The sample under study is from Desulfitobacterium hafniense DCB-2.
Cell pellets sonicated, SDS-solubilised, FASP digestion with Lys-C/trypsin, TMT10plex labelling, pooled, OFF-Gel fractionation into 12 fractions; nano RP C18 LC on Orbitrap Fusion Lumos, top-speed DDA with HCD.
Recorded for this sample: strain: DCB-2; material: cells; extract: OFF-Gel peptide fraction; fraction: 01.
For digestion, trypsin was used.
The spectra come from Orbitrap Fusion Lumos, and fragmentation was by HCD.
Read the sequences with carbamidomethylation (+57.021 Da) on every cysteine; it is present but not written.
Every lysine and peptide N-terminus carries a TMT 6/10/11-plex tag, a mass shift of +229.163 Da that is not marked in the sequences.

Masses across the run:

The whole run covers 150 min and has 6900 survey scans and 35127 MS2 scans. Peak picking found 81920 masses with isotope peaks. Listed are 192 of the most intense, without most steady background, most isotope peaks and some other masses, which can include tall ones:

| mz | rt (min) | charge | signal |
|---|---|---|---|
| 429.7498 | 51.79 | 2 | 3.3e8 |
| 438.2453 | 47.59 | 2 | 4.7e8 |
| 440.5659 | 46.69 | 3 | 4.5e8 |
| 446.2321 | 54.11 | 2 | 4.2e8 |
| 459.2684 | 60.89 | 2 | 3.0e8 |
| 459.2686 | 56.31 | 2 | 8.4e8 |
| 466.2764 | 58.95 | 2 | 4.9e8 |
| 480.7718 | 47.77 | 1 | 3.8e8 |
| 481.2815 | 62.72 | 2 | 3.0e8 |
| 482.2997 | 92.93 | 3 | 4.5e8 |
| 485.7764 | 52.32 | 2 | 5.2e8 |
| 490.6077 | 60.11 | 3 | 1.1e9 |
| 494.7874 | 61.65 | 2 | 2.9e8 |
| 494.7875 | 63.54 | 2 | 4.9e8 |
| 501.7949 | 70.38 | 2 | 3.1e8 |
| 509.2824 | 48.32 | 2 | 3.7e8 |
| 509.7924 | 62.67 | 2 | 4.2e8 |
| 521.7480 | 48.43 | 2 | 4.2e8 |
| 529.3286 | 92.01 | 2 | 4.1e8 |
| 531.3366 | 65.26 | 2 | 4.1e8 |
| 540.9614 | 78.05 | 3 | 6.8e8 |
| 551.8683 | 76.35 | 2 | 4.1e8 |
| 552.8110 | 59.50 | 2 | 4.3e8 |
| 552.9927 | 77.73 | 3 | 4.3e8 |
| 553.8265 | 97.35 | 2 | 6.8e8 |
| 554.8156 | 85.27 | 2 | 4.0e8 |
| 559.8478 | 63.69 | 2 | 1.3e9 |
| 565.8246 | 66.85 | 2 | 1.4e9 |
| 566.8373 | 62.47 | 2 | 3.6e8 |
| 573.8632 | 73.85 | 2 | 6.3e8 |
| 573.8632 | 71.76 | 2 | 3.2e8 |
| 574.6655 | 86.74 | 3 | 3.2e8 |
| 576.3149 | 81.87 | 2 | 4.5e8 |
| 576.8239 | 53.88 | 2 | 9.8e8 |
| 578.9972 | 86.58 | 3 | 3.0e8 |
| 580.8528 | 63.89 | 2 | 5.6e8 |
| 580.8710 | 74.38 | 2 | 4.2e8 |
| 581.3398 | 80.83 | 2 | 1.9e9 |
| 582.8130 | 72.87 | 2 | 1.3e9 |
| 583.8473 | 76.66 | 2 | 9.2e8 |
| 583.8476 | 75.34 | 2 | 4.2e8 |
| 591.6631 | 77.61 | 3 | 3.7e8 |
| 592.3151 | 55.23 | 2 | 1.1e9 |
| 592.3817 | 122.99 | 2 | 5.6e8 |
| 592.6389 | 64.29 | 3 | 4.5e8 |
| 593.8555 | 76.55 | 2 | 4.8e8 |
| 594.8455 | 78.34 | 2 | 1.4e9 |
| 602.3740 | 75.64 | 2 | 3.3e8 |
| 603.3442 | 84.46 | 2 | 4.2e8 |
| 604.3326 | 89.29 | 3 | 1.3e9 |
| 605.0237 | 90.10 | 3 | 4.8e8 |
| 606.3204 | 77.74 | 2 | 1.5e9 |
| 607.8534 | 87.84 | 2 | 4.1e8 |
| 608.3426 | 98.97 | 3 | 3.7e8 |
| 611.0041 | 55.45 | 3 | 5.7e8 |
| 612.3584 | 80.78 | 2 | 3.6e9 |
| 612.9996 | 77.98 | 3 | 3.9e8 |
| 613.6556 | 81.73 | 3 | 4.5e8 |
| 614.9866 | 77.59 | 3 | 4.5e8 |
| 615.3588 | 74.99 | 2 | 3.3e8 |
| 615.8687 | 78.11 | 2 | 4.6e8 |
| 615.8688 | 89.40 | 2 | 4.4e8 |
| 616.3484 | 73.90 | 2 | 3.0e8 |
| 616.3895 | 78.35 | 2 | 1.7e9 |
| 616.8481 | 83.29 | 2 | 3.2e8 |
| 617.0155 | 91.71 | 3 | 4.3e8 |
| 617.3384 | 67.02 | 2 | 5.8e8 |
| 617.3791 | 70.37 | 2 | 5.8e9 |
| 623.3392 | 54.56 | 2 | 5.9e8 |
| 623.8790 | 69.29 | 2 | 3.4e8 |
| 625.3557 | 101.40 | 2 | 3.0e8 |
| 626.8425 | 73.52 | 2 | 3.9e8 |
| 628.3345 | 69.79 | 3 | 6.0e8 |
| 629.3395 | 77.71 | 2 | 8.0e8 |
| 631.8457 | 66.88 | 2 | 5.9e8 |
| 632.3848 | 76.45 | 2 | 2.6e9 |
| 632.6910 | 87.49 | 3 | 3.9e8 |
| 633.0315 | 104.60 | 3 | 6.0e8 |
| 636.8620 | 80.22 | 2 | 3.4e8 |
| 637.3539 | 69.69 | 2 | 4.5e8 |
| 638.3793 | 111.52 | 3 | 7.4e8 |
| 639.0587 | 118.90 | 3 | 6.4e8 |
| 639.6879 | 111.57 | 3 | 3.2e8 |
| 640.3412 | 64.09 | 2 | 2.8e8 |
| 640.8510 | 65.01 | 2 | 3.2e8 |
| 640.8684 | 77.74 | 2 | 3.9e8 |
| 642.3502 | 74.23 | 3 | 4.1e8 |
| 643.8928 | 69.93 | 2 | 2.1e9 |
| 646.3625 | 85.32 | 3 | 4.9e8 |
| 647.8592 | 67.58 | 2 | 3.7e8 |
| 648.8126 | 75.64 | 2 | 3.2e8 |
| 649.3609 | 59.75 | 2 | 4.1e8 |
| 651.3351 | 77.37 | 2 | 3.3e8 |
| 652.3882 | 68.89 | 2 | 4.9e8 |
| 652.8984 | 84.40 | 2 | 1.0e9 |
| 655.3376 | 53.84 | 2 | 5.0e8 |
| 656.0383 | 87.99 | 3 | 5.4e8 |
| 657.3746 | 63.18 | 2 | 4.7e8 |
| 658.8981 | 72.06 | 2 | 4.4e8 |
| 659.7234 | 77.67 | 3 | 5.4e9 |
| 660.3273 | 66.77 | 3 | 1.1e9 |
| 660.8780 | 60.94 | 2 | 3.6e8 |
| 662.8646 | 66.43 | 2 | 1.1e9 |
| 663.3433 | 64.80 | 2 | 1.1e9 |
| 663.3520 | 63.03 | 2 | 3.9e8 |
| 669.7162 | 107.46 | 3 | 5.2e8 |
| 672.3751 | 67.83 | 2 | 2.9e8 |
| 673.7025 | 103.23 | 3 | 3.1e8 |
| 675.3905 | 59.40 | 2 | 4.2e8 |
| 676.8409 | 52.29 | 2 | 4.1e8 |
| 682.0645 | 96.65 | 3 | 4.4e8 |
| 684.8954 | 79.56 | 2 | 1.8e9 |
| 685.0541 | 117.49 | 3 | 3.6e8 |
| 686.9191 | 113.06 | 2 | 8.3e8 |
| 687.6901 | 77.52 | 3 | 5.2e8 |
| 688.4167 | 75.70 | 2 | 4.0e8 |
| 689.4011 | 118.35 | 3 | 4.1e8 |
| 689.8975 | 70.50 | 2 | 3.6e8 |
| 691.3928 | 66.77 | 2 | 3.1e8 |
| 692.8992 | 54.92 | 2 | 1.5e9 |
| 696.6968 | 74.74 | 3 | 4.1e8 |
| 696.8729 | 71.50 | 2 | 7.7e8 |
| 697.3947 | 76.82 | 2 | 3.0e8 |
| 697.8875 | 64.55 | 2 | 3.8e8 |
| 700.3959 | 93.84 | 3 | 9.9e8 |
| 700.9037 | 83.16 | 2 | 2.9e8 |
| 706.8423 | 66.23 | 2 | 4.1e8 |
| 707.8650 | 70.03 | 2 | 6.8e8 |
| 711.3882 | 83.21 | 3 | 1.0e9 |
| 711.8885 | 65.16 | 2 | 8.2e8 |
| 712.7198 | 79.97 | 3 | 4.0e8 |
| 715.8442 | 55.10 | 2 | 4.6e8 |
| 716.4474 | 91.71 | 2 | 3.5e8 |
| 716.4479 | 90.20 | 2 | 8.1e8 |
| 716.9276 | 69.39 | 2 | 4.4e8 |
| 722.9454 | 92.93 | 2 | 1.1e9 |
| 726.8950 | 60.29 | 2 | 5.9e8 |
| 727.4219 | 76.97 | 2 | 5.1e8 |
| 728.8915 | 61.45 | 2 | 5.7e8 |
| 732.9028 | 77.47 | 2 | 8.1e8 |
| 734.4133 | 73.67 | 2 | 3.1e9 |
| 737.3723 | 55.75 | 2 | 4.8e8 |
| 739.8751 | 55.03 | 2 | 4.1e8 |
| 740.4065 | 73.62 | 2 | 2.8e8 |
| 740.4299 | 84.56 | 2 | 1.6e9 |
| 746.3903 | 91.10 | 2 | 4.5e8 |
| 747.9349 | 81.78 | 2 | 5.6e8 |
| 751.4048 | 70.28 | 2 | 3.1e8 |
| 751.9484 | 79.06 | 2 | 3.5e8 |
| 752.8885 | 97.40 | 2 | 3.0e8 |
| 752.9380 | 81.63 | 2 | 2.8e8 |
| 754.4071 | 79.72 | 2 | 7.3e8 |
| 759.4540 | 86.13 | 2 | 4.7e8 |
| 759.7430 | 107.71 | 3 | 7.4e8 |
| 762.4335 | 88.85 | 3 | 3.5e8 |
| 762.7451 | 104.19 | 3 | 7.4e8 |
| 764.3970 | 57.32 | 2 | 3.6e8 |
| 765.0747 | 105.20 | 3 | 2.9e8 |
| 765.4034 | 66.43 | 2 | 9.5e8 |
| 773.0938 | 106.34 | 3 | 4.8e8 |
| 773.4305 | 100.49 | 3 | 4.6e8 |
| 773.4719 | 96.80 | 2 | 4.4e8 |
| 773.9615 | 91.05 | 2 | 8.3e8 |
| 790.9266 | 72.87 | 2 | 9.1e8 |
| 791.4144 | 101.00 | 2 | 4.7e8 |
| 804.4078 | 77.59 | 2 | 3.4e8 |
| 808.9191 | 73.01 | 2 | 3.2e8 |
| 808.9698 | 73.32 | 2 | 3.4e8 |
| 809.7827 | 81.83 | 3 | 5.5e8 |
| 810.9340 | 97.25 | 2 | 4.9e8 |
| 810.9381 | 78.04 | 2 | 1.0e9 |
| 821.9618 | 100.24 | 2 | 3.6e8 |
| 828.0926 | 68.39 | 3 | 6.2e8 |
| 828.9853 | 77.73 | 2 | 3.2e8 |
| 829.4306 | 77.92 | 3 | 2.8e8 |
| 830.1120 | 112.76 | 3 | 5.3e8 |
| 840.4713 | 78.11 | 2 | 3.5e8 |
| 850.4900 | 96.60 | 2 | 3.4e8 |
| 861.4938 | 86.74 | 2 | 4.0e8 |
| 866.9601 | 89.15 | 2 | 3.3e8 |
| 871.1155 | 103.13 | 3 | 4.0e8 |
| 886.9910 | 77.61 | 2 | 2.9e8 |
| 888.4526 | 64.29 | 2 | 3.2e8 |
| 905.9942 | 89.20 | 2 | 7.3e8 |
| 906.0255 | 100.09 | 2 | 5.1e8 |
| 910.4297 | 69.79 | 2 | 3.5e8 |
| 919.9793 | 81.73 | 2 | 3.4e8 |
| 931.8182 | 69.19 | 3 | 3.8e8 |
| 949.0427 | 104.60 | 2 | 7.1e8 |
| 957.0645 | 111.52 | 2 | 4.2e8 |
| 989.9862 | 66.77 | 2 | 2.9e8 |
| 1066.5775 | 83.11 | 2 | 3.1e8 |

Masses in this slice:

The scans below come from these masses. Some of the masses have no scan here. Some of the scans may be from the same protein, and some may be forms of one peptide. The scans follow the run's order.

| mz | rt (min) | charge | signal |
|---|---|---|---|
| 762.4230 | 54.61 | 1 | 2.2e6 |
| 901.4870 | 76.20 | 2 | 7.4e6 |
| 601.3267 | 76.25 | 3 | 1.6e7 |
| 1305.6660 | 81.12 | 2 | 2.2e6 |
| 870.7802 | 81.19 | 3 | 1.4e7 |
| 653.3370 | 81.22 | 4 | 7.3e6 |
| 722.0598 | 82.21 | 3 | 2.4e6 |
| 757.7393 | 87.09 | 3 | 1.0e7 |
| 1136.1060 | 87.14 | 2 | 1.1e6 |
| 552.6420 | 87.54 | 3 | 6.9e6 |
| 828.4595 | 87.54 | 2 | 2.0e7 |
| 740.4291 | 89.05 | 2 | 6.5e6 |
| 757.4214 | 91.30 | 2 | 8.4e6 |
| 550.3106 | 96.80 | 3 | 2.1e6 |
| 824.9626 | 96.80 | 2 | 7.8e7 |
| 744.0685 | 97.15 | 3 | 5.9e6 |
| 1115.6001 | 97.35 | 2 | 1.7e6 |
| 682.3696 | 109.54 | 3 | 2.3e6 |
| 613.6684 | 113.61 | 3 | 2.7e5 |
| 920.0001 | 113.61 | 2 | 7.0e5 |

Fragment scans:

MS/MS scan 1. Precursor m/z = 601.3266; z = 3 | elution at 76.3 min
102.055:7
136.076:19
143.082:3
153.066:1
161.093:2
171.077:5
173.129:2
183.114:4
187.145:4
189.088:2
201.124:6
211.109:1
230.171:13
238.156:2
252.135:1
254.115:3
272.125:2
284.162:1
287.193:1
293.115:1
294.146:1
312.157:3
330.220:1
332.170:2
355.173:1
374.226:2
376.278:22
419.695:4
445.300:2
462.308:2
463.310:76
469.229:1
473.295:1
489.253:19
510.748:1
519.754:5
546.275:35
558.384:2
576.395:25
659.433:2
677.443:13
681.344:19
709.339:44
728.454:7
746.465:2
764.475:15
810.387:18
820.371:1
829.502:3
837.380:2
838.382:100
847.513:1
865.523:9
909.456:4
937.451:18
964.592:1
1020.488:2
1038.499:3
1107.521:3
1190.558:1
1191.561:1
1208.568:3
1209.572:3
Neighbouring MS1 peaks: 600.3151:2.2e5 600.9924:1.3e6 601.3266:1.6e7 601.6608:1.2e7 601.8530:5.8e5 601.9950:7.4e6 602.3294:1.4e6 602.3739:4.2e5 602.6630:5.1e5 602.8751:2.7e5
ID: GSDGYEVTSTLSK (confident, 99%)
Source protein: GerMN domain-containing protein (Dhaf_0896, B8FY72)
Fragment assignments: 376.278 (y1), 463.310 (y2), 576.395 (y3), 677.443 (y4), 764.475 (y5), 865.523 (y6), 964.592 (y7), 287.193 (b1), 374.226 (b2), 489.253 (b3), 546.275 (b4), 709.339 (b5), 838.382 (b6), 937.451 (b7), 1038.499 (b8), 445.300 (y2-H2O), 558.384 (y3-H2O), 659.433 (y4-H2O), 330.220 (y4-H2O++), 746.465 (y5-H2O), 847.513 (y6-H2O), 820.371 (b6-H2O), 1020.488 (b8-H2O), 1107.521 (b9-H2O), 1208.568 (b10-H2O), 681.344 (a5), 810.387 (a6), 909.456 (a7), 161.093 (int TS-CO), 171.077 (int TS-H2O), 173.129 (int VT-CO), 183.114 (int VT-H2O), 189.088 (int TS), 201.124 (int VT), 293.115 (int YE), 102.055 (imm E), 136.076 (imm Y), 230.171 (cleaved tag), 1209.572 (b10-H2O isotope)

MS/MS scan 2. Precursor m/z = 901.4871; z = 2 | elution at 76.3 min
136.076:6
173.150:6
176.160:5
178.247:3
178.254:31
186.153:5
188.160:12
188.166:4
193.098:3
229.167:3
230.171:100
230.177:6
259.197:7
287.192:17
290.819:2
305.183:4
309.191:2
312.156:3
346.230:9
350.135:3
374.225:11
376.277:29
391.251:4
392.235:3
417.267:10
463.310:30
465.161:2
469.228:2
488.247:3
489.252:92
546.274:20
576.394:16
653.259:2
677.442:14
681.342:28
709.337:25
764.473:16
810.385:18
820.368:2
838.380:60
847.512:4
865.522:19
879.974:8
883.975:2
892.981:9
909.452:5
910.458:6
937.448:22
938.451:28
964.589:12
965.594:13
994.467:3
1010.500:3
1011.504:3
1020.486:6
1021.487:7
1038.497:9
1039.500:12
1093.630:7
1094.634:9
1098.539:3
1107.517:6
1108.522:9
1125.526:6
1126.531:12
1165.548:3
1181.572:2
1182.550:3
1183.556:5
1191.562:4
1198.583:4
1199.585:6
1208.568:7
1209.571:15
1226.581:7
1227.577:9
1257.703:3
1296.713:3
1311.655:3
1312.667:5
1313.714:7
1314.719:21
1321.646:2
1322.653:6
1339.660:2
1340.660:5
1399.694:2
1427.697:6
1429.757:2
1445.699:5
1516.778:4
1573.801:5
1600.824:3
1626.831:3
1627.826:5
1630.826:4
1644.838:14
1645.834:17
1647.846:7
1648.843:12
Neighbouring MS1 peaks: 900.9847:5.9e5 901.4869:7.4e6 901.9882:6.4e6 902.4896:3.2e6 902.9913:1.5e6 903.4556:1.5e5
The same neutral mass as scan 1, in a different charge state and at about the same time. The peaks in common include that scan's b8, y1, y2, y3, y4, y5, y6 and y7.
ID: GSDGYEVTSTLSK (confident, 99%)
Source protein: GerMN domain-containing protein (Dhaf_0896, B8FY72)
Fragment assignments: 376.277 (y1), 463.310 (y2), 576.394 (y3), 677.442 (y4), 764.473 (y5), 865.522 (y6), 964.589 (y7), 1093.630 (y8), 1313.714 (y10), 287.192 (b1), 374.225 (b2), 489.252 (b3), 546.274 (b4), 709.337 (b5), 838.380 (b6), 937.448 (b7), 1038.497 (b8), 1125.526 (b9), 1226.581 (b10), 1339.660 (b11), 847.512 (y6-H2O), 820.368 (b6-H2O), 1020.486 (b8-H2O), 1107.517 (b9-H2O), 1208.568 (b10-H2O), 1321.646 (b11-H2O), 259.197 (a1), 346.230 (a2), 681.342 (a5), 810.385 (a6), 909.452 (a7), 1010.500 (a8), 1198.583 (a10), 350.135 (int GYE), 465.161 (int DGYE), 136.076 (imm Y), 230.171 (cleaved tag), 965.594 (y7 isotope), 1011.504 (a8 isotope), 1021.487 (b8-H2O isotope), 1094.634 (y8 isotope), 1199.585 (a10 isotope), 1227.577 (b10 isotope)

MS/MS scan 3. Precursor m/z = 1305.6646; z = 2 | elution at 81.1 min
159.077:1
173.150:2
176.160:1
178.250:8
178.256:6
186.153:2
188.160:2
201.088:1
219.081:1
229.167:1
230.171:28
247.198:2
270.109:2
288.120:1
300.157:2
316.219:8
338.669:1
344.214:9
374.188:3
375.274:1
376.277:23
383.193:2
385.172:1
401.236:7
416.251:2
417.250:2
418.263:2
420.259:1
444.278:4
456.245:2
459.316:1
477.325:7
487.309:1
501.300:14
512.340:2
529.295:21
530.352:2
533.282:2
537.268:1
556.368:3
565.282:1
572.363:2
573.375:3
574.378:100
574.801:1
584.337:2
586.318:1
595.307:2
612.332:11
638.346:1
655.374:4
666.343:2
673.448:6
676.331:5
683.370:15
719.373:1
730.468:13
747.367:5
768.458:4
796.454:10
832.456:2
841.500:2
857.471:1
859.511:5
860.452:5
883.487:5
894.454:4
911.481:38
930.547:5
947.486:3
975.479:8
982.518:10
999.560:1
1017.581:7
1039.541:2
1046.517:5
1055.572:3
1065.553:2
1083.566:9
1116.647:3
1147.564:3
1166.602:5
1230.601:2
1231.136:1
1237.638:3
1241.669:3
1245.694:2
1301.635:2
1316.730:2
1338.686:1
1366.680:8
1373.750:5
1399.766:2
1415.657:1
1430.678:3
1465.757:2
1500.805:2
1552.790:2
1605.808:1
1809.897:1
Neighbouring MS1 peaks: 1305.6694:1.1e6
ID: NGQM[Oxidation]ALDATM[Oxidation]AEVSAEGVPTK (confident, 99%)
Source protein: UspA domain protein (Dhaf_0384, B8G1S8)
Fragment assignments: 376.277 (y1), 477.325 (y2), 574.378 (y3), 673.448 (y4), 730.468 (y5), 859.511 (y6), 930.547 (y7), 1017.581 (y8), 1116.647 (y9), 1245.694 (y10), 1316.730 (y11), 344.214 (b1), 401.236 (b2), 529.295 (b3), 676.331 (b4), 747.367 (b5), 860.452 (b6), 975.479 (b7), 1046.517 (b8), 1147.564 (b9), 459.316 (y2-H2O), 556.368 (y3-H2O), 841.500 (y6-H2O), 1399.766 (y12-CH4SO), 612.332 (b4-CH4SO), 683.370 (b5-CH4SO), 796.454 (b6-CH4SO), 911.481 (b7-CH4SO), 982.518 (b8-CH4SO), 1083.566 (b9-CH4SO), 1230.601 (b10-CH4SO), 1301.635 (b11-CH4SO), 1430.678 (b12-CH4SO), 316.219 (a1), 501.300 (a3), 719.373 (a5), 832.456 (a6), 947.486 (a7), 159.077 (int SA), 201.088 (int AE), 219.081 (int M[Oxidation]A), 270.109 (int DAT-H2O), 288.120 (int DAT), 300.157 (int ALD), 383.193 (int EGVP), 230.171 (cleaved tag)

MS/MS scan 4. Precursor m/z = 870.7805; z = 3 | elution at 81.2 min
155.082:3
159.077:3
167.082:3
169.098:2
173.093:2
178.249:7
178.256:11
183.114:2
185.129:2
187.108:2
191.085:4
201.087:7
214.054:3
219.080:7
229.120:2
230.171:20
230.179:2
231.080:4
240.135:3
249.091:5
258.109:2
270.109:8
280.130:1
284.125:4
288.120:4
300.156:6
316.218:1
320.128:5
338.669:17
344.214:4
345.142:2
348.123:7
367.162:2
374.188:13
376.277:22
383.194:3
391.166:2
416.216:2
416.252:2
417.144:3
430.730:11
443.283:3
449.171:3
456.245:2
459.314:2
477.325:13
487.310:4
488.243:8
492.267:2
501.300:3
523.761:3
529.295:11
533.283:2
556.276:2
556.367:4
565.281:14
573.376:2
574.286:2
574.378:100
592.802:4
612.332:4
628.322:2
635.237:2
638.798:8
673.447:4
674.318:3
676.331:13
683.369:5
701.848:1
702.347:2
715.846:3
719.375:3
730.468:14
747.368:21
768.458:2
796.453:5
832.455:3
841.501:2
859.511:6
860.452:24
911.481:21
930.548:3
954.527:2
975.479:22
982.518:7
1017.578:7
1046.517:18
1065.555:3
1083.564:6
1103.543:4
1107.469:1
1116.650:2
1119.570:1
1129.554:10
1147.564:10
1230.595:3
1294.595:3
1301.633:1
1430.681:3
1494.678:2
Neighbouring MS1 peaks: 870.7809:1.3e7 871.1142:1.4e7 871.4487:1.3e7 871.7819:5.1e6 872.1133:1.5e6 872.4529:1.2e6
The same neutral mass as scan 3, in a different charge state and at about the same time. Recurring here: that scan's y2, y3, y4, y5, y6, y7, y8 and y9.
ID: NGQM[Oxidation]ALDATM[Oxidation]AEVSAEGVPTK (confident, 99%)
Source protein: UspA domain protein (Dhaf_0384, B8G1S8)
Fragment assignments: 376.277 (y1), 477.325 (y2), 574.378 (y3), 673.447 (y4), 730.468 (y5), 859.511 (y6), 930.548 (y7), 1017.578 (y8), 1116.650 (y9), 344.214 (b1), 529.295 (b3), 676.331 (b4), 747.368 (b5), 860.452 (b6), 975.479 (b7), 1046.517 (b8), 1147.564 (b9), 1294.595 (b10), 1494.678 (b12), 459.314 (y2-H2O), 556.367 (y3-H2O), 841.501 (y6-H2O), 612.332 (b4-CH4SO), 683.369 (b5-CH4SO), 796.453 (b6-CH4SO), 911.481 (b7-CH4SO), 982.518 (b8-CH4SO), 1083.564 (b9-CH4SO), 1129.554 (b9-H2O), 1230.595 (b10-CH4SO), 1301.633 (b11-CH4SO), 1430.681 (b12-CH4SO), 316.218 (a1), 501.300 (a3), 719.375 (a5), 832.455 (a6), 1119.570 (a9), 155.082 (int AT-H2O), 159.077 (int SA), 169.098 (int VS-H2O), 173.093 (int AT), 185.129 (int AL), 187.108 (int VS), 191.085 (int M[Oxidation]A-CO), 201.087 (int AE), 219.080 (int M[Oxidation]A), 229.120 (int LD), 231.080 (int TM[Oxidation]-H2O), 249.091 (int TM[Oxidation]), 258.109 (int AEG), 270.109 (int DAT-H2O), 288.120 (int DAT), 300.156 (int ALD), 320.128 (int ATM[Oxidation]), 345.142 (int SAEG), 348.123 (int M[Oxidation]AE), 383.194 (int EGVP), 391.166 (int ATM[Oxidation]A), 449.171 (int TM[Oxidation]AE), 230.171 (cleaved tag)

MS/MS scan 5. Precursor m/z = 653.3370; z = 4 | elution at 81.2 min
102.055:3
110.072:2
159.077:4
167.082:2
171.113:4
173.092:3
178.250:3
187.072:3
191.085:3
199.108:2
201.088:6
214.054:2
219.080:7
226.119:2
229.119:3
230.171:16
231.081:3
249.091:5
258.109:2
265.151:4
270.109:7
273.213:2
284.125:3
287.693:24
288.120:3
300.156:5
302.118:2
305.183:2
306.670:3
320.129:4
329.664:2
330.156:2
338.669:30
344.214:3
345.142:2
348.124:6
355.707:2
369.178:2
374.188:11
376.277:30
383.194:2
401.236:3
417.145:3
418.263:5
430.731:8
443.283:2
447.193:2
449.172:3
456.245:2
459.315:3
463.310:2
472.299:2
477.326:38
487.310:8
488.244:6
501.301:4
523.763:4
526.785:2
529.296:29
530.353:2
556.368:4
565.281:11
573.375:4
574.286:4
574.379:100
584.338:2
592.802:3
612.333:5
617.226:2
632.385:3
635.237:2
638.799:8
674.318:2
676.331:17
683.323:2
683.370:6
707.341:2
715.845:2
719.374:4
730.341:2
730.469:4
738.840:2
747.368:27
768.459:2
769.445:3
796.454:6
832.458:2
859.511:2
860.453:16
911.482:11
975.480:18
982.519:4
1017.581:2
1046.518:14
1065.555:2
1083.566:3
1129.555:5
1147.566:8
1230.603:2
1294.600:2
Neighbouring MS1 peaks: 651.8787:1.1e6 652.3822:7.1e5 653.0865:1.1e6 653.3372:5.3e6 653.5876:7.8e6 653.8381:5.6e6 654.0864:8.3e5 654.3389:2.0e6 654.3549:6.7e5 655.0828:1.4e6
Same neutral mass as scan 4, at another charge and at about the same time. The peaks in common include that scan's b9, b10, y1, y2, y3, y5, y6 and y8.
ID: NGQM[Oxidation]ALDATM[Oxidation]AEVSAEGVPTK (confident, 99%)
Source protein: UspA domain protein (Dhaf_0384, B8G1S8)
Fragment assignments: 376.277 (y1), 477.326 (y2), 574.379 (y3), 287.693 (y3++), 730.469 (y5), 859.511 (y6), 1017.581 (y8), 344.214 (b1), 401.236 (b2), 529.296 (b3), 676.331 (b4), 747.368 (b5), 860.453 (b6), 975.480 (b7), 1046.518 (b8), 1147.566 (b9), 1294.600 (b10), 459.315 (y2-H2O), 556.368 (y3-H2O), 612.333 (b4-CH4SO), 683.370 (b5-CH4SO), 730.341 (b5-NH3), 796.454 (b6-CH4SO), 911.482 (b7-CH4SO), 982.519 (b8-CH4SO), 1083.566 (b9-CH4SO), 1129.555 (b9-H2O), 1230.603 (b10-CH4SO), 501.301 (a3), 719.374 (a5), 832.458 (a6), 159.077 (int SA), 171.113 (int PT-CO), 173.092 (int AT), 187.072 (int DA), 191.085 (int M[Oxidation]A-CO), 199.108 (int PT), 201.088 (int AE), 219.080 (int M[Oxidation]A), 229.119 (int LD), 231.081 (int TM[Oxidation]-H2O), 249.091 (int TM[Oxidation]), 258.109 (int AEG), 270.109 (int DAT-H2O), 288.120 (int DAT), 300.156 (int ALD), 302.118 (int ATM[Oxidation]-H2O), 320.129 (int ATM[Oxidation]), 345.142 (int SAEG), 348.124 (int M[Oxidation]AE), 383.194 (int EGVP), 447.193 (int M[Oxidation]ALD), 449.172 (int TM[Oxidation]AE), 102.055 (imm E), 230.171 (cleaved tag)

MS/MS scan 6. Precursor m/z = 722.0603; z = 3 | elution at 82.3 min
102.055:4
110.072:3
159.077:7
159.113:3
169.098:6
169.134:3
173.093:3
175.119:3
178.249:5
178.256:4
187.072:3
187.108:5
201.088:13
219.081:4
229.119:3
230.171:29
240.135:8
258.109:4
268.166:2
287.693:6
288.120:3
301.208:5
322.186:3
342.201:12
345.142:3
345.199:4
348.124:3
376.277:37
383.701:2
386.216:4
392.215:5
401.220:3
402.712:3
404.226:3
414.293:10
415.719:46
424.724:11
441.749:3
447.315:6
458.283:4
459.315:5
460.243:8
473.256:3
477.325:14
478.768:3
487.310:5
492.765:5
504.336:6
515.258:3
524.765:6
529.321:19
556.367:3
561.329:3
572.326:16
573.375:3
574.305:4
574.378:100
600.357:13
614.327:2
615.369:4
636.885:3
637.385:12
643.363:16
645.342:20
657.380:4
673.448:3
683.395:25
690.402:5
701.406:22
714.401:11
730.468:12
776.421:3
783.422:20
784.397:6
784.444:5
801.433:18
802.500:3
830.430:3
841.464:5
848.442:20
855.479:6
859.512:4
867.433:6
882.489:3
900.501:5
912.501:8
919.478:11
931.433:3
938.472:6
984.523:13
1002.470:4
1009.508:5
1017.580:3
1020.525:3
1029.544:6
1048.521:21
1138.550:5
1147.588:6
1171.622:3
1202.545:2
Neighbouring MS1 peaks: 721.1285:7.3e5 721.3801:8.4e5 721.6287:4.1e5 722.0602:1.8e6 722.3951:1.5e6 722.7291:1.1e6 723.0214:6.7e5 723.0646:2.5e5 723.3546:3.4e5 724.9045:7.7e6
Compared with scan 3, this peptide measures about 446.16 Da lighter. Recurring here: that scan's y1, y2, y3, y4, y5, y6 and y8. Moved by the same mass: scan 3's b5 to 301.208 (b1 here), b6 to 414.293 (b2 here), b7 to 529.321 (b3 here), b8 to 600.357 (b4 here), b9 to 701.406 (b5 here).
ID: ALDATM[Oxidation]AEVSAEGVPTK (confident, 99%)
Source protein: UspA domain protein (Dhaf_0384, B8G1S8)
Fragment assignments: 376.277 (y1), 477.325 (y2), 574.378 (y3), 287.693 (y3++), 673.448 (y4), 730.468 (y5), 859.512 (y6), 1017.580 (y8), 301.208 (b1), 414.293 (b2), 529.321 (b3), 600.357 (b4), 701.406 (b5), 848.442 (b6), 919.478 (b7), 1048.521 (b8), 1147.588 (b9), 459.315 (y2-H2O), 556.367 (y3-H2O), 867.433 (y15-NH3++), 683.395 (b5-H2O), 784.444 (b6-CH4SO), 830.430 (b6-H2O), 855.479 (b7-CH4SO), 984.523 (b8-CH4SO), 1020.525 (a8), 159.077 (int SA), 159.113 (int VS-CO), 169.098 (int VS-H2O), 173.093 (int AT), 187.072 (int DA), 187.108 (int VS), 201.088 (int AE), 219.081 (int M[Oxidation]A), 229.119 (int LD), 258.109 (int AEG), 288.120 (int DAT), 345.142 (int SAEG), 348.124 (int M[Oxidation]AE), 102.055 (imm E), 230.171 (cleaved tag)

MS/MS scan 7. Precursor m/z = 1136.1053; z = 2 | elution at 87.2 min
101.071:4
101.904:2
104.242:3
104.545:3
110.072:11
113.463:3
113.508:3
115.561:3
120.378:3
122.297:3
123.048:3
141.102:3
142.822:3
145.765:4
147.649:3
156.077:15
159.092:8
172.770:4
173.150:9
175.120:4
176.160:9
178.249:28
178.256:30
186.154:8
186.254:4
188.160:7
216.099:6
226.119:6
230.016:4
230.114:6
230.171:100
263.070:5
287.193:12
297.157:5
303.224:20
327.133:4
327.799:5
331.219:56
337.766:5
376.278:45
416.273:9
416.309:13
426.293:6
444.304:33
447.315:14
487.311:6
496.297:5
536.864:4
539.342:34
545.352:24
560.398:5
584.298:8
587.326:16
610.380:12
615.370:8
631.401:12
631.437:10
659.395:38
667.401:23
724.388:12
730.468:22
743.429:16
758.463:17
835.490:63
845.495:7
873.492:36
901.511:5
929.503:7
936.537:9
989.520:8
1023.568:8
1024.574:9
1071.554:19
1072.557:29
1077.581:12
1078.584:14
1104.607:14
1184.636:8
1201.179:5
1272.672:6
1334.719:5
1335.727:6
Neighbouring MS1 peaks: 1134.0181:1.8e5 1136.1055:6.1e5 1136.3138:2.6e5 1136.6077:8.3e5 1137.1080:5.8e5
ID: TITNVDM[Oxidation]DLSTPAGAYK (confident, 99%)
Source protein: GerMN domain-containing protein (Dhaf_0896, B8FY72)
Fragment assignments: 376.278 (y1), 539.342 (y2), 610.380 (y3), 667.401 (y4), 835.490 (y6), 936.537 (y7), 1023.568 (y8), 331.219 (b1), 444.304 (b2), 545.352 (b3), 659.395 (b4), 758.463 (b5), 873.492 (b6), 1334.719 (y11-CH4SO), 426.293 (b2-H2O), 1071.554 (b8-CH4SO), 1184.636 (b9-CH4SO), 303.224 (a1), 416.309 (a2), 631.401 (a4), 730.468 (a5), 845.495 (a6), 216.099 (int TN), 226.119 (int PAG), 263.070 (int DM[Oxidation]), 297.157 (int PAGA), 230.171 (cleaved tag), 1024.574 (y8 isotope), 1335.727 (y11-CH4SO isotope)

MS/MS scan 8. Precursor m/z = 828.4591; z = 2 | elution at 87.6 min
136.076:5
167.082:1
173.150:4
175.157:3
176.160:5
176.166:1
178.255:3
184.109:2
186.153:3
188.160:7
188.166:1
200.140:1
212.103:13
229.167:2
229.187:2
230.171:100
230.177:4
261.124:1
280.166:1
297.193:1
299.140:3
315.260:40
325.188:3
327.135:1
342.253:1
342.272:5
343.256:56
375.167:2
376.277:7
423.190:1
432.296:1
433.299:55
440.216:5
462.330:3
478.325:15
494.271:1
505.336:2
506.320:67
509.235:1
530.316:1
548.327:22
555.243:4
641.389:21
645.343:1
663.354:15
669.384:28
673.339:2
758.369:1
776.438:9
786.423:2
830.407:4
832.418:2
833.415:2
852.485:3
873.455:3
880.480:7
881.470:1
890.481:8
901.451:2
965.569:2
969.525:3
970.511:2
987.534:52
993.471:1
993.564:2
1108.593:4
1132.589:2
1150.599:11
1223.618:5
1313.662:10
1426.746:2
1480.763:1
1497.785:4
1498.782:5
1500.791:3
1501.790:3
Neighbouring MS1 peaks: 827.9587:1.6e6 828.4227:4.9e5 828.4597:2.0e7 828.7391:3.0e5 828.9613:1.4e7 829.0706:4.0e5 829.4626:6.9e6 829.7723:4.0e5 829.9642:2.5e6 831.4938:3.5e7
ID: IYYPNIDDGK (confident, 99%)
Source protein: GerMN domain-containing protein (Dhaf_0896, B8FY72)
Fragment assignments: 376.277 (y1), 433.299 (y2), 548.327 (y3), 663.354 (y4), 776.438 (y5), 890.481 (y6), 987.534 (y7), 494.271 (y7++), 1150.599 (y8), 1313.662 (y9), 343.256 (b1), 506.320 (b2), 669.384 (b3), 880.480 (b5), 993.564 (b6), 1108.593 (b7), 1223.618 (b8), 530.316 (y3-H2O), 645.343 (y4-H2O), 873.455 (y6-NH3), 969.525 (y7-H2O), 970.511 (y7-NH3), 1132.589 (y8-H2O), 315.260 (a1), 478.325 (a2), 641.389 (a3), 852.485 (a5), 965.569 (a6), 184.109 (int PN-CO), 212.103 (int PN), 261.124 (int YP), 299.140 (int YY-CO), 325.188 (int PNI), 327.135 (int YY), 375.167 (int YPN), 440.216 (int PNID), 555.243 (int PNIDD), 136.076 (imm Y), 230.171 (cleaved tag)

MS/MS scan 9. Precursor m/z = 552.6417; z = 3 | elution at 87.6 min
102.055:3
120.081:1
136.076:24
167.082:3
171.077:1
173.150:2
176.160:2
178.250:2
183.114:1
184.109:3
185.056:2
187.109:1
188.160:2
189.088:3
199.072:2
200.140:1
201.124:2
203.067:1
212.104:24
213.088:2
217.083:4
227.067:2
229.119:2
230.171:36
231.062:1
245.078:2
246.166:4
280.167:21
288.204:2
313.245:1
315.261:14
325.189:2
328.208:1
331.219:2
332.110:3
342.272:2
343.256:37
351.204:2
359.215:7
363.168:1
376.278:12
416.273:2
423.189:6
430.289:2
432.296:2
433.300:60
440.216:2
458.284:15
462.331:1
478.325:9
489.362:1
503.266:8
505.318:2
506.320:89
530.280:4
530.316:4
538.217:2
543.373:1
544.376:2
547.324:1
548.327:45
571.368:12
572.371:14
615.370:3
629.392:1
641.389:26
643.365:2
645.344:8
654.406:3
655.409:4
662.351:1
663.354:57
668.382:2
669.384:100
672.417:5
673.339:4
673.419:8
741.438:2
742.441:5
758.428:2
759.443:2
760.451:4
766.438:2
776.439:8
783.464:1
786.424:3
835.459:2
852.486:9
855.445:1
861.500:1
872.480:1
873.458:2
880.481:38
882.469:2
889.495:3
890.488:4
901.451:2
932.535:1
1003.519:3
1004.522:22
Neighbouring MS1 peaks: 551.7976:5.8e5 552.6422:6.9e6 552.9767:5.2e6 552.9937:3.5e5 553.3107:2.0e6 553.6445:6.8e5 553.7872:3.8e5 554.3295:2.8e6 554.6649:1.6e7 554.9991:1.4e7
Same neutral mass as scan 8, at another charge and at about the same time. The peaks in common include that scan's b3, b5, y1, y2, y3, y4, y5 and y6.
ID: IYYPNIDDGK (confident, 99%)
Source protein: GerMN domain-containing protein (Dhaf_0896, B8FY72)
Fragment assignments: 376.278 (y1), 433.300 (y2), 548.327 (y3), 663.354 (y4), 776.439 (y5), 890.488 (y6), 343.256 (b1), 506.320 (b2), 669.384 (b3), 766.438 (b4), 880.481 (b5), 416.273 (y2-NH3), 530.316 (y3-H2O), 645.344 (y4-H2O), 758.428 (y5-H2O), 872.480 (y6-H2O), 873.458 (y6-NH3), 315.261 (a1), 478.325 (a2), 641.389 (a3), 852.486 (a5), 184.109 (int PN-CO), 201.124 (int ID-CO), 203.067 (int DD-CO), 212.104 (int PN), 229.119 (int ID), 231.062 (int DD), 325.189 (int PNI), 440.216 (int PNID), 136.076 (imm Y), 230.171 (cleaved tag)

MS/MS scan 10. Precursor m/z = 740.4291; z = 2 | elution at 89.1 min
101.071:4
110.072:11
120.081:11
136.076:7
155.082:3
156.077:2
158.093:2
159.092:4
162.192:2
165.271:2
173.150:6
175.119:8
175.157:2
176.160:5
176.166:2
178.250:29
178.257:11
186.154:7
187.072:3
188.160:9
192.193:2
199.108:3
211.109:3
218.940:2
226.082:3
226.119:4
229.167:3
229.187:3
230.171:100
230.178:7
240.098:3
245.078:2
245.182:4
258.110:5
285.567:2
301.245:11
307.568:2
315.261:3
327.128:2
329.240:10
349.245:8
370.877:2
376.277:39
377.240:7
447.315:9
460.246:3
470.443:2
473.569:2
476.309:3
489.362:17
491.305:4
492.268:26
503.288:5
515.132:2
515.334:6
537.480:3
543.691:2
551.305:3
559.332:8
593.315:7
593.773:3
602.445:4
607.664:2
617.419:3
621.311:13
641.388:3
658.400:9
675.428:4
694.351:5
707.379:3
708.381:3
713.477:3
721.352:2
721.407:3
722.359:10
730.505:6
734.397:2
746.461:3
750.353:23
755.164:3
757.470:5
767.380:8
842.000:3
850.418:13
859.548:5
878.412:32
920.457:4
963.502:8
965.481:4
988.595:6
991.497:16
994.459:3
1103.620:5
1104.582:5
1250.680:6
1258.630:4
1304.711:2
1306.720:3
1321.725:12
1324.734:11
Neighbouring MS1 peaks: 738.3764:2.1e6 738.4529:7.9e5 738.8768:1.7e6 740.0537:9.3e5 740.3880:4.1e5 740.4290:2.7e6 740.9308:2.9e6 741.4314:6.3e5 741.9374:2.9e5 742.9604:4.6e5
ID: FDEEQILK (confident, 99%)
Source protein: 2-succinylbenzoate--CoA ligase (menE, B8FTZ1)
Fragment assignments: 376.277 (y1), 489.362 (y2), 602.445 (y3), 730.505 (y4), 859.548 (y5), 988.595 (y6), 1103.620 (y7), 377.240 (b1), 492.268 (b2), 621.311 (b3), 750.353 (b4), 878.412 (b5), 991.497 (b6), 1104.582 (b7), 713.477 (y4-NH3), 349.245 (a1), 593.315 (a3), 722.359 (a4), 850.418 (a5), 963.502 (a6), 101.071 (imm Q), 120.081 (imm F), 230.171 (cleaved tag)

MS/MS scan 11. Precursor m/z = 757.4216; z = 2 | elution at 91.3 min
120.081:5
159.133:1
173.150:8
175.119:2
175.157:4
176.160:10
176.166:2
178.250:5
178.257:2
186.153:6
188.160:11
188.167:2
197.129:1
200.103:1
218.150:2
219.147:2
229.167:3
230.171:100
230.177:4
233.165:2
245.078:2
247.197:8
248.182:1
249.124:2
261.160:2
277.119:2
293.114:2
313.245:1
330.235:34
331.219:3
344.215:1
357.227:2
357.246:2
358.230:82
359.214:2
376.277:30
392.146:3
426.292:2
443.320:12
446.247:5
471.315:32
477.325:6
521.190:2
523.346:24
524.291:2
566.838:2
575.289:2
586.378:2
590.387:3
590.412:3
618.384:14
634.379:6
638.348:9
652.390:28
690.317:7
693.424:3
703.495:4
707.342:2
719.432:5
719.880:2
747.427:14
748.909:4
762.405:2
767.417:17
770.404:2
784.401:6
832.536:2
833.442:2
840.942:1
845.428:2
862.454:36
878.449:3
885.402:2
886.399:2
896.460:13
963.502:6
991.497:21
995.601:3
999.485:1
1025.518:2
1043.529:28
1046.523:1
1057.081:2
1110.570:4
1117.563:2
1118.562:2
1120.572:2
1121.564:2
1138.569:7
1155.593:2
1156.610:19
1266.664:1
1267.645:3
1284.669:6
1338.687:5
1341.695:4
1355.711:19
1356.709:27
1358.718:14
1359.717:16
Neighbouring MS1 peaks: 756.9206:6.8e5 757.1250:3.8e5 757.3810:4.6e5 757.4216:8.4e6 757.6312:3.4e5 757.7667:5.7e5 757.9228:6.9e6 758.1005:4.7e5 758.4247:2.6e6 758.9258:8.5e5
ID: QIFEDEFK (confident, 99%)
Source protein: GerMN domain-containing protein (Dhaf_0896, B8FY72)
Fragment assignments: 376.277 (y1), 523.346 (y2), 652.390 (y3), 767.417 (y4), 896.460 (y5), 1043.529 (y6), 1156.610 (y7), 358.230 (b1), 471.315 (b2), 618.384 (b3), 747.427 (b4), 862.454 (b5), 991.497 (b6), 1138.569 (b7), 634.379 (y3-H2O), 878.449 (y5-H2O), 1025.518 (y6-H2O), 845.428 (b5-NH3), 330.235 (a1), 443.320 (a2), 590.387 (a3), 719.432 (a4), 963.502 (a6), 1110.570 (a7), 748.909 (parent-NH3++), 233.165 (int IF-CO), 245.078 (int ED), 249.124 (int FE-CO), 261.160 (int IF), 277.119 (int FE), 392.146 (int FED), 521.190 (int FEDE), 120.081 (imm F), 230.171 (cleaved tag)

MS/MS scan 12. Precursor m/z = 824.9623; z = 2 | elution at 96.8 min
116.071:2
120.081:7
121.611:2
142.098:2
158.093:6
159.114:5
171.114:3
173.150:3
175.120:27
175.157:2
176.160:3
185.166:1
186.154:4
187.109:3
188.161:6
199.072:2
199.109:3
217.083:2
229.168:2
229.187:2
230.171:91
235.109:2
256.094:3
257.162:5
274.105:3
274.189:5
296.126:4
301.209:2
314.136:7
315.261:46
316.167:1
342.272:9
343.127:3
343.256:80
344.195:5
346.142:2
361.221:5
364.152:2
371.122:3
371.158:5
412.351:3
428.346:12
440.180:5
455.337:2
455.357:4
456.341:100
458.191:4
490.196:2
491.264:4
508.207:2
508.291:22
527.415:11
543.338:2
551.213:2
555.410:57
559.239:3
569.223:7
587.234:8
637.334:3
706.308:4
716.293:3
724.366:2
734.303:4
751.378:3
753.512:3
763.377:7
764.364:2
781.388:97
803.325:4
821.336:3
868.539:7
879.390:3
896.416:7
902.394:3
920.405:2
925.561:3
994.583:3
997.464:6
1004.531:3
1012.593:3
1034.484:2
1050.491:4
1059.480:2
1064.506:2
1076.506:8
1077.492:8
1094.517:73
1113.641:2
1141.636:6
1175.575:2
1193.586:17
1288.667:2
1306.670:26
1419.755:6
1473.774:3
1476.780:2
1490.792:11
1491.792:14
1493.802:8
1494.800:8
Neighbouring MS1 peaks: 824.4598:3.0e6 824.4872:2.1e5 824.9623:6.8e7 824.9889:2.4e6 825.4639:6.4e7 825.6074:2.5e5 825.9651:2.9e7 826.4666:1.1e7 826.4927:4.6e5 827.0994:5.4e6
ID: ILVPTDGSEFSVR (confident, 99%)
Source protein: UspA domain protein (Dhaf_0384, B8G1S8)
Fragment assignments: 175.120 (y1), 274.189 (y2), 361.221 (y3), 508.291 (y4), 637.334 (y5), 724.366 (y6), 781.388 (y7), 896.416 (y8), 997.464 (y9), 1094.517 (y10), 1193.586 (y11), 1306.670 (y12), 343.256 (b1), 456.341 (b2), 555.410 (b3), 753.512 (b5), 868.539 (b6), 925.561 (b7), 1012.593 (b8), 1141.636 (b9), 158.093 (y1-NH3), 257.162 (y2-NH3), 344.195 (y3-NH3), 491.264 (y4-NH3), 763.377 (y7-H2O), 764.364 (y7-NH3), 879.390 (y8-NH3), 1076.506 (y10-H2O), 1077.492 (y10-NH3), 1175.575 (y11-H2O), 1288.667 (y12-H2O), 994.583 (b8-H2O), 315.261 (a1), 428.346 (a2), 527.415 (a3), 1113.641 (a9), 159.114 (int SV-CO), 171.114 (int PT-CO), 187.109 (int SV), 199.072 (int TD-H2O), 199.109 (int PT), 217.083 (int TD), 235.109 (int FS), 256.094 (int TDG-H2O), 274.105 (int TDG), 296.126 (int PTD-H2O), 314.136 (int PTD), 346.142 (int SEF-H2O), 364.152 (int SEF), 371.158 (int PTDG), 458.191 (int PTDGS), 587.234 (int PTDGSE), 120.081 (imm F), 230.171 (cleaved tag)

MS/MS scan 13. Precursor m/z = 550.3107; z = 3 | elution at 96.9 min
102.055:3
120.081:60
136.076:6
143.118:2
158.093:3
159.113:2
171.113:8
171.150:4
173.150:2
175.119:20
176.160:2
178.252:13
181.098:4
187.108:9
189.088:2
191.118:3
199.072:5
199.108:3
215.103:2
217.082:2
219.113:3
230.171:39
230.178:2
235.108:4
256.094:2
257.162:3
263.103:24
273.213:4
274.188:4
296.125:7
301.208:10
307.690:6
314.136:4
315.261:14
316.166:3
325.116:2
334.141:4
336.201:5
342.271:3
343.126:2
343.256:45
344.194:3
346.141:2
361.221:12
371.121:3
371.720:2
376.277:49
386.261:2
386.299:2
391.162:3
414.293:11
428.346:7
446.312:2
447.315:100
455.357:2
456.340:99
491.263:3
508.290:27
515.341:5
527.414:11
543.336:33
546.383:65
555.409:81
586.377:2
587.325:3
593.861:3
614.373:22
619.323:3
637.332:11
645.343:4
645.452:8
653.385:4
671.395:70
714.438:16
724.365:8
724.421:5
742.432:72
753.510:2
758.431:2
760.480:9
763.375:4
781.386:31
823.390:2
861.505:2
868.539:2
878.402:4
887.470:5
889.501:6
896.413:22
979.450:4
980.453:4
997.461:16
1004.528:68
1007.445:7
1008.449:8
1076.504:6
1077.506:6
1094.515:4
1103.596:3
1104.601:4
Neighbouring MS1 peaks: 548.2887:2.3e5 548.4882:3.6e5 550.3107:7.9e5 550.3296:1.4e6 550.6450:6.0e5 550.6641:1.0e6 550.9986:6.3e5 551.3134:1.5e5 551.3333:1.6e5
Same neutral mass as scan 12, in a different charge state and at about the same time. The peaks in common include that scan's y3, y4, y5, y6, y7, y8, y9 and y10.
ID: ILVPTDGSEFSVR (confident, 99%)
Source protein: UspA domain protein (Dhaf_0384, B8G1S8)
Fragment assignments: 175.119 (y1), 274.188 (y2), 361.221 (y3), 508.290 (y4), 637.332 (y5), 724.365 (y6), 781.386 (y7), 896.413 (y8), 997.461 (y9), 1094.515 (y10), 343.256 (b1), 456.340 (b2), 555.409 (b3), 753.510 (b5), 868.539 (b6), 158.093 (y1-NH3), 257.162 (y2-NH3), 344.194 (y3-NH3), 491.263 (y4-NH3), 619.323 (y5-H2O), 763.375 (y7-H2O), 878.402 (y8-H2O), 979.450 (y9-H2O), 1076.504 (y10-H2O), 315.261 (a1), 428.346 (a2), 527.414 (a3), 296.125 (int PTD-H2O), 314.136 (int PTD), 102.055 (imm E), 120.081 (imm F), 230.171 (cleaved tag), 980.453 (y9-H2O isotope), 1077.506 (y10-H2O isotope)

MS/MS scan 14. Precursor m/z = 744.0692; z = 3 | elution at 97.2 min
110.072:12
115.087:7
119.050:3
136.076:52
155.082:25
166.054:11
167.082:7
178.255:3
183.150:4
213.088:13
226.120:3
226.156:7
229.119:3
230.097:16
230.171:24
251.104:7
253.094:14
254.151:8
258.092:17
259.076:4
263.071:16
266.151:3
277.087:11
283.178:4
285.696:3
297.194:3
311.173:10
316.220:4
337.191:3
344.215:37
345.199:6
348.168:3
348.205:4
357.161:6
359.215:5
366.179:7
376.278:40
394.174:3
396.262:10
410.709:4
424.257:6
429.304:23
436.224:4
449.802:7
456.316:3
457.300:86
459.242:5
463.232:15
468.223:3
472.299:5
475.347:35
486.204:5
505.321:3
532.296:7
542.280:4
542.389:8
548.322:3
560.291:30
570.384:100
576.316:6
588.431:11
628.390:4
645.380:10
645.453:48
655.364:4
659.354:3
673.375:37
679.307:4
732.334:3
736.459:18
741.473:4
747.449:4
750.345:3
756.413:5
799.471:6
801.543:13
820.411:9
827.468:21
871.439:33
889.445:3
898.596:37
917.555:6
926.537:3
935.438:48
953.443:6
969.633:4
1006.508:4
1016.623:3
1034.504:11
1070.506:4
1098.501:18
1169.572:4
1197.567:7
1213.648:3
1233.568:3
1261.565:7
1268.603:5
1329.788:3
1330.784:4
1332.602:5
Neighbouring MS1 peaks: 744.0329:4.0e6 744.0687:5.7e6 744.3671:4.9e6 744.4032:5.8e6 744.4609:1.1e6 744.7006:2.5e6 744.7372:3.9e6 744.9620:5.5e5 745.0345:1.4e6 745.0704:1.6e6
ID: DNTIM[Oxidation]DYYAPGVGLVK (confident, 99%)
Source protein: GerMN domain-containing protein (Dhaf_0896, B8FY72)
Fragment assignments: 376.278 (y1), 475.347 (y2), 588.431 (y3), 645.453 (y4), 801.543 (y6), 898.596 (y7), 449.802 (y7++), 969.633 (y8), 345.199 (b1), 459.242 (b2), 560.291 (b3), 673.375 (b4), 820.411 (b5), 935.438 (b6), 1098.501 (b7), 1261.565 (b8), 1332.602 (b9), 542.280 (b3-H2O), 655.364 (b4-H2O), 756.413 (b5-CH4SO), 871.439 (b6-CH4SO), 1034.504 (b7-CH4SO), 1197.567 (b8-CH4SO), 1268.603 (b9-CH4SO), 532.296 (a3), 645.380 (a4), 1070.506 (a7), 1233.568 (a8), 226.120 (int APG), 254.151 (int PGV), 311.173 (int PGVG), 424.257 (int PGVGL), 136.076 (imm Y), 230.171 (cleaved tag)
Probably co-isolated: ELVGIIEEK/2 at m/z 744.46, with 472.299 (b2), 505.321 (y2), 628.390 (b4), 741.473 (b5), 747.449 (y4), 917.555 (y6), 1016.623 (y7)

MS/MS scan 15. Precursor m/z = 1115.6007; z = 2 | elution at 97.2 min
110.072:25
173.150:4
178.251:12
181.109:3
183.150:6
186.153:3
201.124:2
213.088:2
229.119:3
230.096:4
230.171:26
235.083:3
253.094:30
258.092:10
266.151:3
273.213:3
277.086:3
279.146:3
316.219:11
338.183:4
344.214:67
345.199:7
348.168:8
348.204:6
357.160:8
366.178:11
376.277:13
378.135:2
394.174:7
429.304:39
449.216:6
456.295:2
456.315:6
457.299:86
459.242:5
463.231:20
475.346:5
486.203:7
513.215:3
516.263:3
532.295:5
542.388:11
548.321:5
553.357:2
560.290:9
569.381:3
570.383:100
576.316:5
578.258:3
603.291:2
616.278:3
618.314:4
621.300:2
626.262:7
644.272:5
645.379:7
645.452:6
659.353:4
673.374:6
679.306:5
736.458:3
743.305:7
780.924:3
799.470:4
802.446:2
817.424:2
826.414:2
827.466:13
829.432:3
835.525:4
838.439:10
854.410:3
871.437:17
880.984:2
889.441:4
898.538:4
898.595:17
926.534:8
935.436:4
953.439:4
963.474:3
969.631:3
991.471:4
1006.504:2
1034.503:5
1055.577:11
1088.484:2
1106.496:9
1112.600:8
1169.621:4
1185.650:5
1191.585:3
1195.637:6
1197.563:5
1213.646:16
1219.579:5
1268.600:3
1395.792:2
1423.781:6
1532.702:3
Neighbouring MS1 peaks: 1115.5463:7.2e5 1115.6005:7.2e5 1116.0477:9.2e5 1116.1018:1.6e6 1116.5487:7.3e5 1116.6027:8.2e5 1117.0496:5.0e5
The same neutral mass as scan 14, in a different charge state and at about the same time. The peaks in common include that scan's b3, b4, b6, y1, y2, y4, y7 and y8.
ID: DNTIM[Oxidation]DYYAPGVGLVK (probable, 90%)
Source protein: GerMN domain-containing protein (Dhaf_0896, B8FY72)
Fragment assignments: 376.277 (y1), 475.346 (y2), 645.452 (y4), 898.595 (y7), 969.631 (y8), 345.199 (b1), 459.242 (b2), 560.290 (b3), 673.374 (b4), 935.436 (b6), 871.437 (b6-CH4SO), 1034.503 (b7-CH4SO), 1197.563 (b8-CH4SO), 1268.600 (b9-CH4SO), 532.295 (a3), 645.379 (a4), 230.171 (cleaved tag)

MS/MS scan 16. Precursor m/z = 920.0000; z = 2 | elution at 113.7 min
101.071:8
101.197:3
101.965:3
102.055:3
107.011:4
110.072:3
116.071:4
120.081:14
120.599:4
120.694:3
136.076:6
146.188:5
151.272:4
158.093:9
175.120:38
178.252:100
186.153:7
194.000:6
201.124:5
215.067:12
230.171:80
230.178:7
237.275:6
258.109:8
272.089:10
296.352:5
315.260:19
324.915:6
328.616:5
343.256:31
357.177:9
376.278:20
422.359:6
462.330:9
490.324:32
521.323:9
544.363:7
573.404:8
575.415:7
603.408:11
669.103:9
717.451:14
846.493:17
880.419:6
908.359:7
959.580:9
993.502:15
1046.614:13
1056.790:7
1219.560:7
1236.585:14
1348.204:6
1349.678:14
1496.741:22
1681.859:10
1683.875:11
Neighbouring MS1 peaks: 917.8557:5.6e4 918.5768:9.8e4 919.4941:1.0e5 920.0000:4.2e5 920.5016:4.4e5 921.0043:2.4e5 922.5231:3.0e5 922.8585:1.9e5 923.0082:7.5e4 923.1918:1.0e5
ID: LFLNELSFQEVDR (confident, 99%)
Source protein: 2-succinylbenzoate--CoA ligase (menE, B8FTZ1)
Fragment assignments: 175.120 (y1), 880.419 (y7), 993.502 (y8), 1236.585 (y10), 1349.678 (y11), 1496.741 (y12), 343.256 (b1), 490.324 (b2), 603.408 (b3), 717.451 (b4), 846.493 (b5), 959.580 (b6), 1046.614 (b7), 158.093 (y1-NH3), 1219.560 (y10-NH3), 315.260 (a1), 462.330 (a2), 575.415 (a3), 201.124 (int LS), 258.109 (int QE), 357.177 (int LNE), 101.071 (imm Q), 102.055 (imm E), 120.081 (imm F), 230.171 (cleaved tag)

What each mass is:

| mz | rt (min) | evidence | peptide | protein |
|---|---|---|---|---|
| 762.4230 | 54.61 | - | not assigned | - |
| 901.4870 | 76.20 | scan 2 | GSDGYEVTSTLSK | GerMN domain-containing protein (B8FY72) |
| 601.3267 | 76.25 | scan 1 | GSDGYEVTSTLSK | GerMN domain-containing protein (B8FY72) |
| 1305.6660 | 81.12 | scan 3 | NGQM[Oxidation]ALDATM[Oxidation]AEVSAEGVPTK | UspA domain protein (B8G1S8) |
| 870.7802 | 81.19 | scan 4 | NGQM[Oxidation]ALDATM[Oxidation]AEVSAEGVPTK | UspA domain protein (B8G1S8) |
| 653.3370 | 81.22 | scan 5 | NGQM[Oxidation]ALDATM[Oxidation]AEVSAEGVPTK | UspA domain protein (B8G1S8) |
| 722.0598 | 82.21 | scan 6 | ALDATM[Oxidation]AEVSAEGVPTK | UspA domain protein (B8G1S8) |
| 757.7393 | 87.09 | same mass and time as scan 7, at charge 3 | TITNVDM[Oxidation]DLSTPAGAYK | GerMN domain-containing protein (B8FY72) |
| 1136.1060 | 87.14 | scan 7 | TITNVDM[Oxidation]DLSTPAGAYK | GerMN domain-containing protein (B8FY72) |
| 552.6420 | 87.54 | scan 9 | IYYPNIDDGK | GerMN domain-containing protein (B8FY72) |
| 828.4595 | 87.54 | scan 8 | IYYPNIDDGK | GerMN domain-containing protein (B8FY72) |
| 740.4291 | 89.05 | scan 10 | FDEEQILK | menE |
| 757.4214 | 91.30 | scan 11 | QIFEDEFK | GerMN domain-containing protein (B8FY72) |
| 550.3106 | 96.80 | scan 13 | ILVPTDGSEFSVR | UspA domain protein (B8G1S8) |
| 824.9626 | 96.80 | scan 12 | ILVPTDGSEFSVR | UspA domain protein (B8G1S8) |
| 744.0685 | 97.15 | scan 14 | DNTIM[Oxidation]DYYAPGVGLVK | GerMN domain-containing protein (B8FY72) |
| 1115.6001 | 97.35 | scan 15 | DNTIM[Oxidation]DYYAPGVGLVK | GerMN domain-containing protein (B8FY72) |
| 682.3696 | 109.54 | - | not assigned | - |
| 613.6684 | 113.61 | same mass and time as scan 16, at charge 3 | LFLNELSFQEVDR | menE |
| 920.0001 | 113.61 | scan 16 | LFLNELSFQEVDR | menE |

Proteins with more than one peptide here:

- Scans 1, 2, 7, 8, 9, 11, 14 and 15: 5 peptides of GerMN domain-containing protein (Dhaf_0896, B8FY72). These scans cover residues 153-169, 179-194, 199-211, 224-233 and 251-258 of its 356 residues.
- Scans 3, 4, 5, 6, 12 and 13: 3 peptides of UspA domain protein (Dhaf_0384, B8G1S8). These scans cover residues 5-17 and 64-84 of its 142 residues.
- Scans 10 and 16: 2 peptides of 2-succinylbenzoate--CoA ligase (menE, B8FTZ1). These scans cover residues 17-29 and 202-209 of its 453 residues.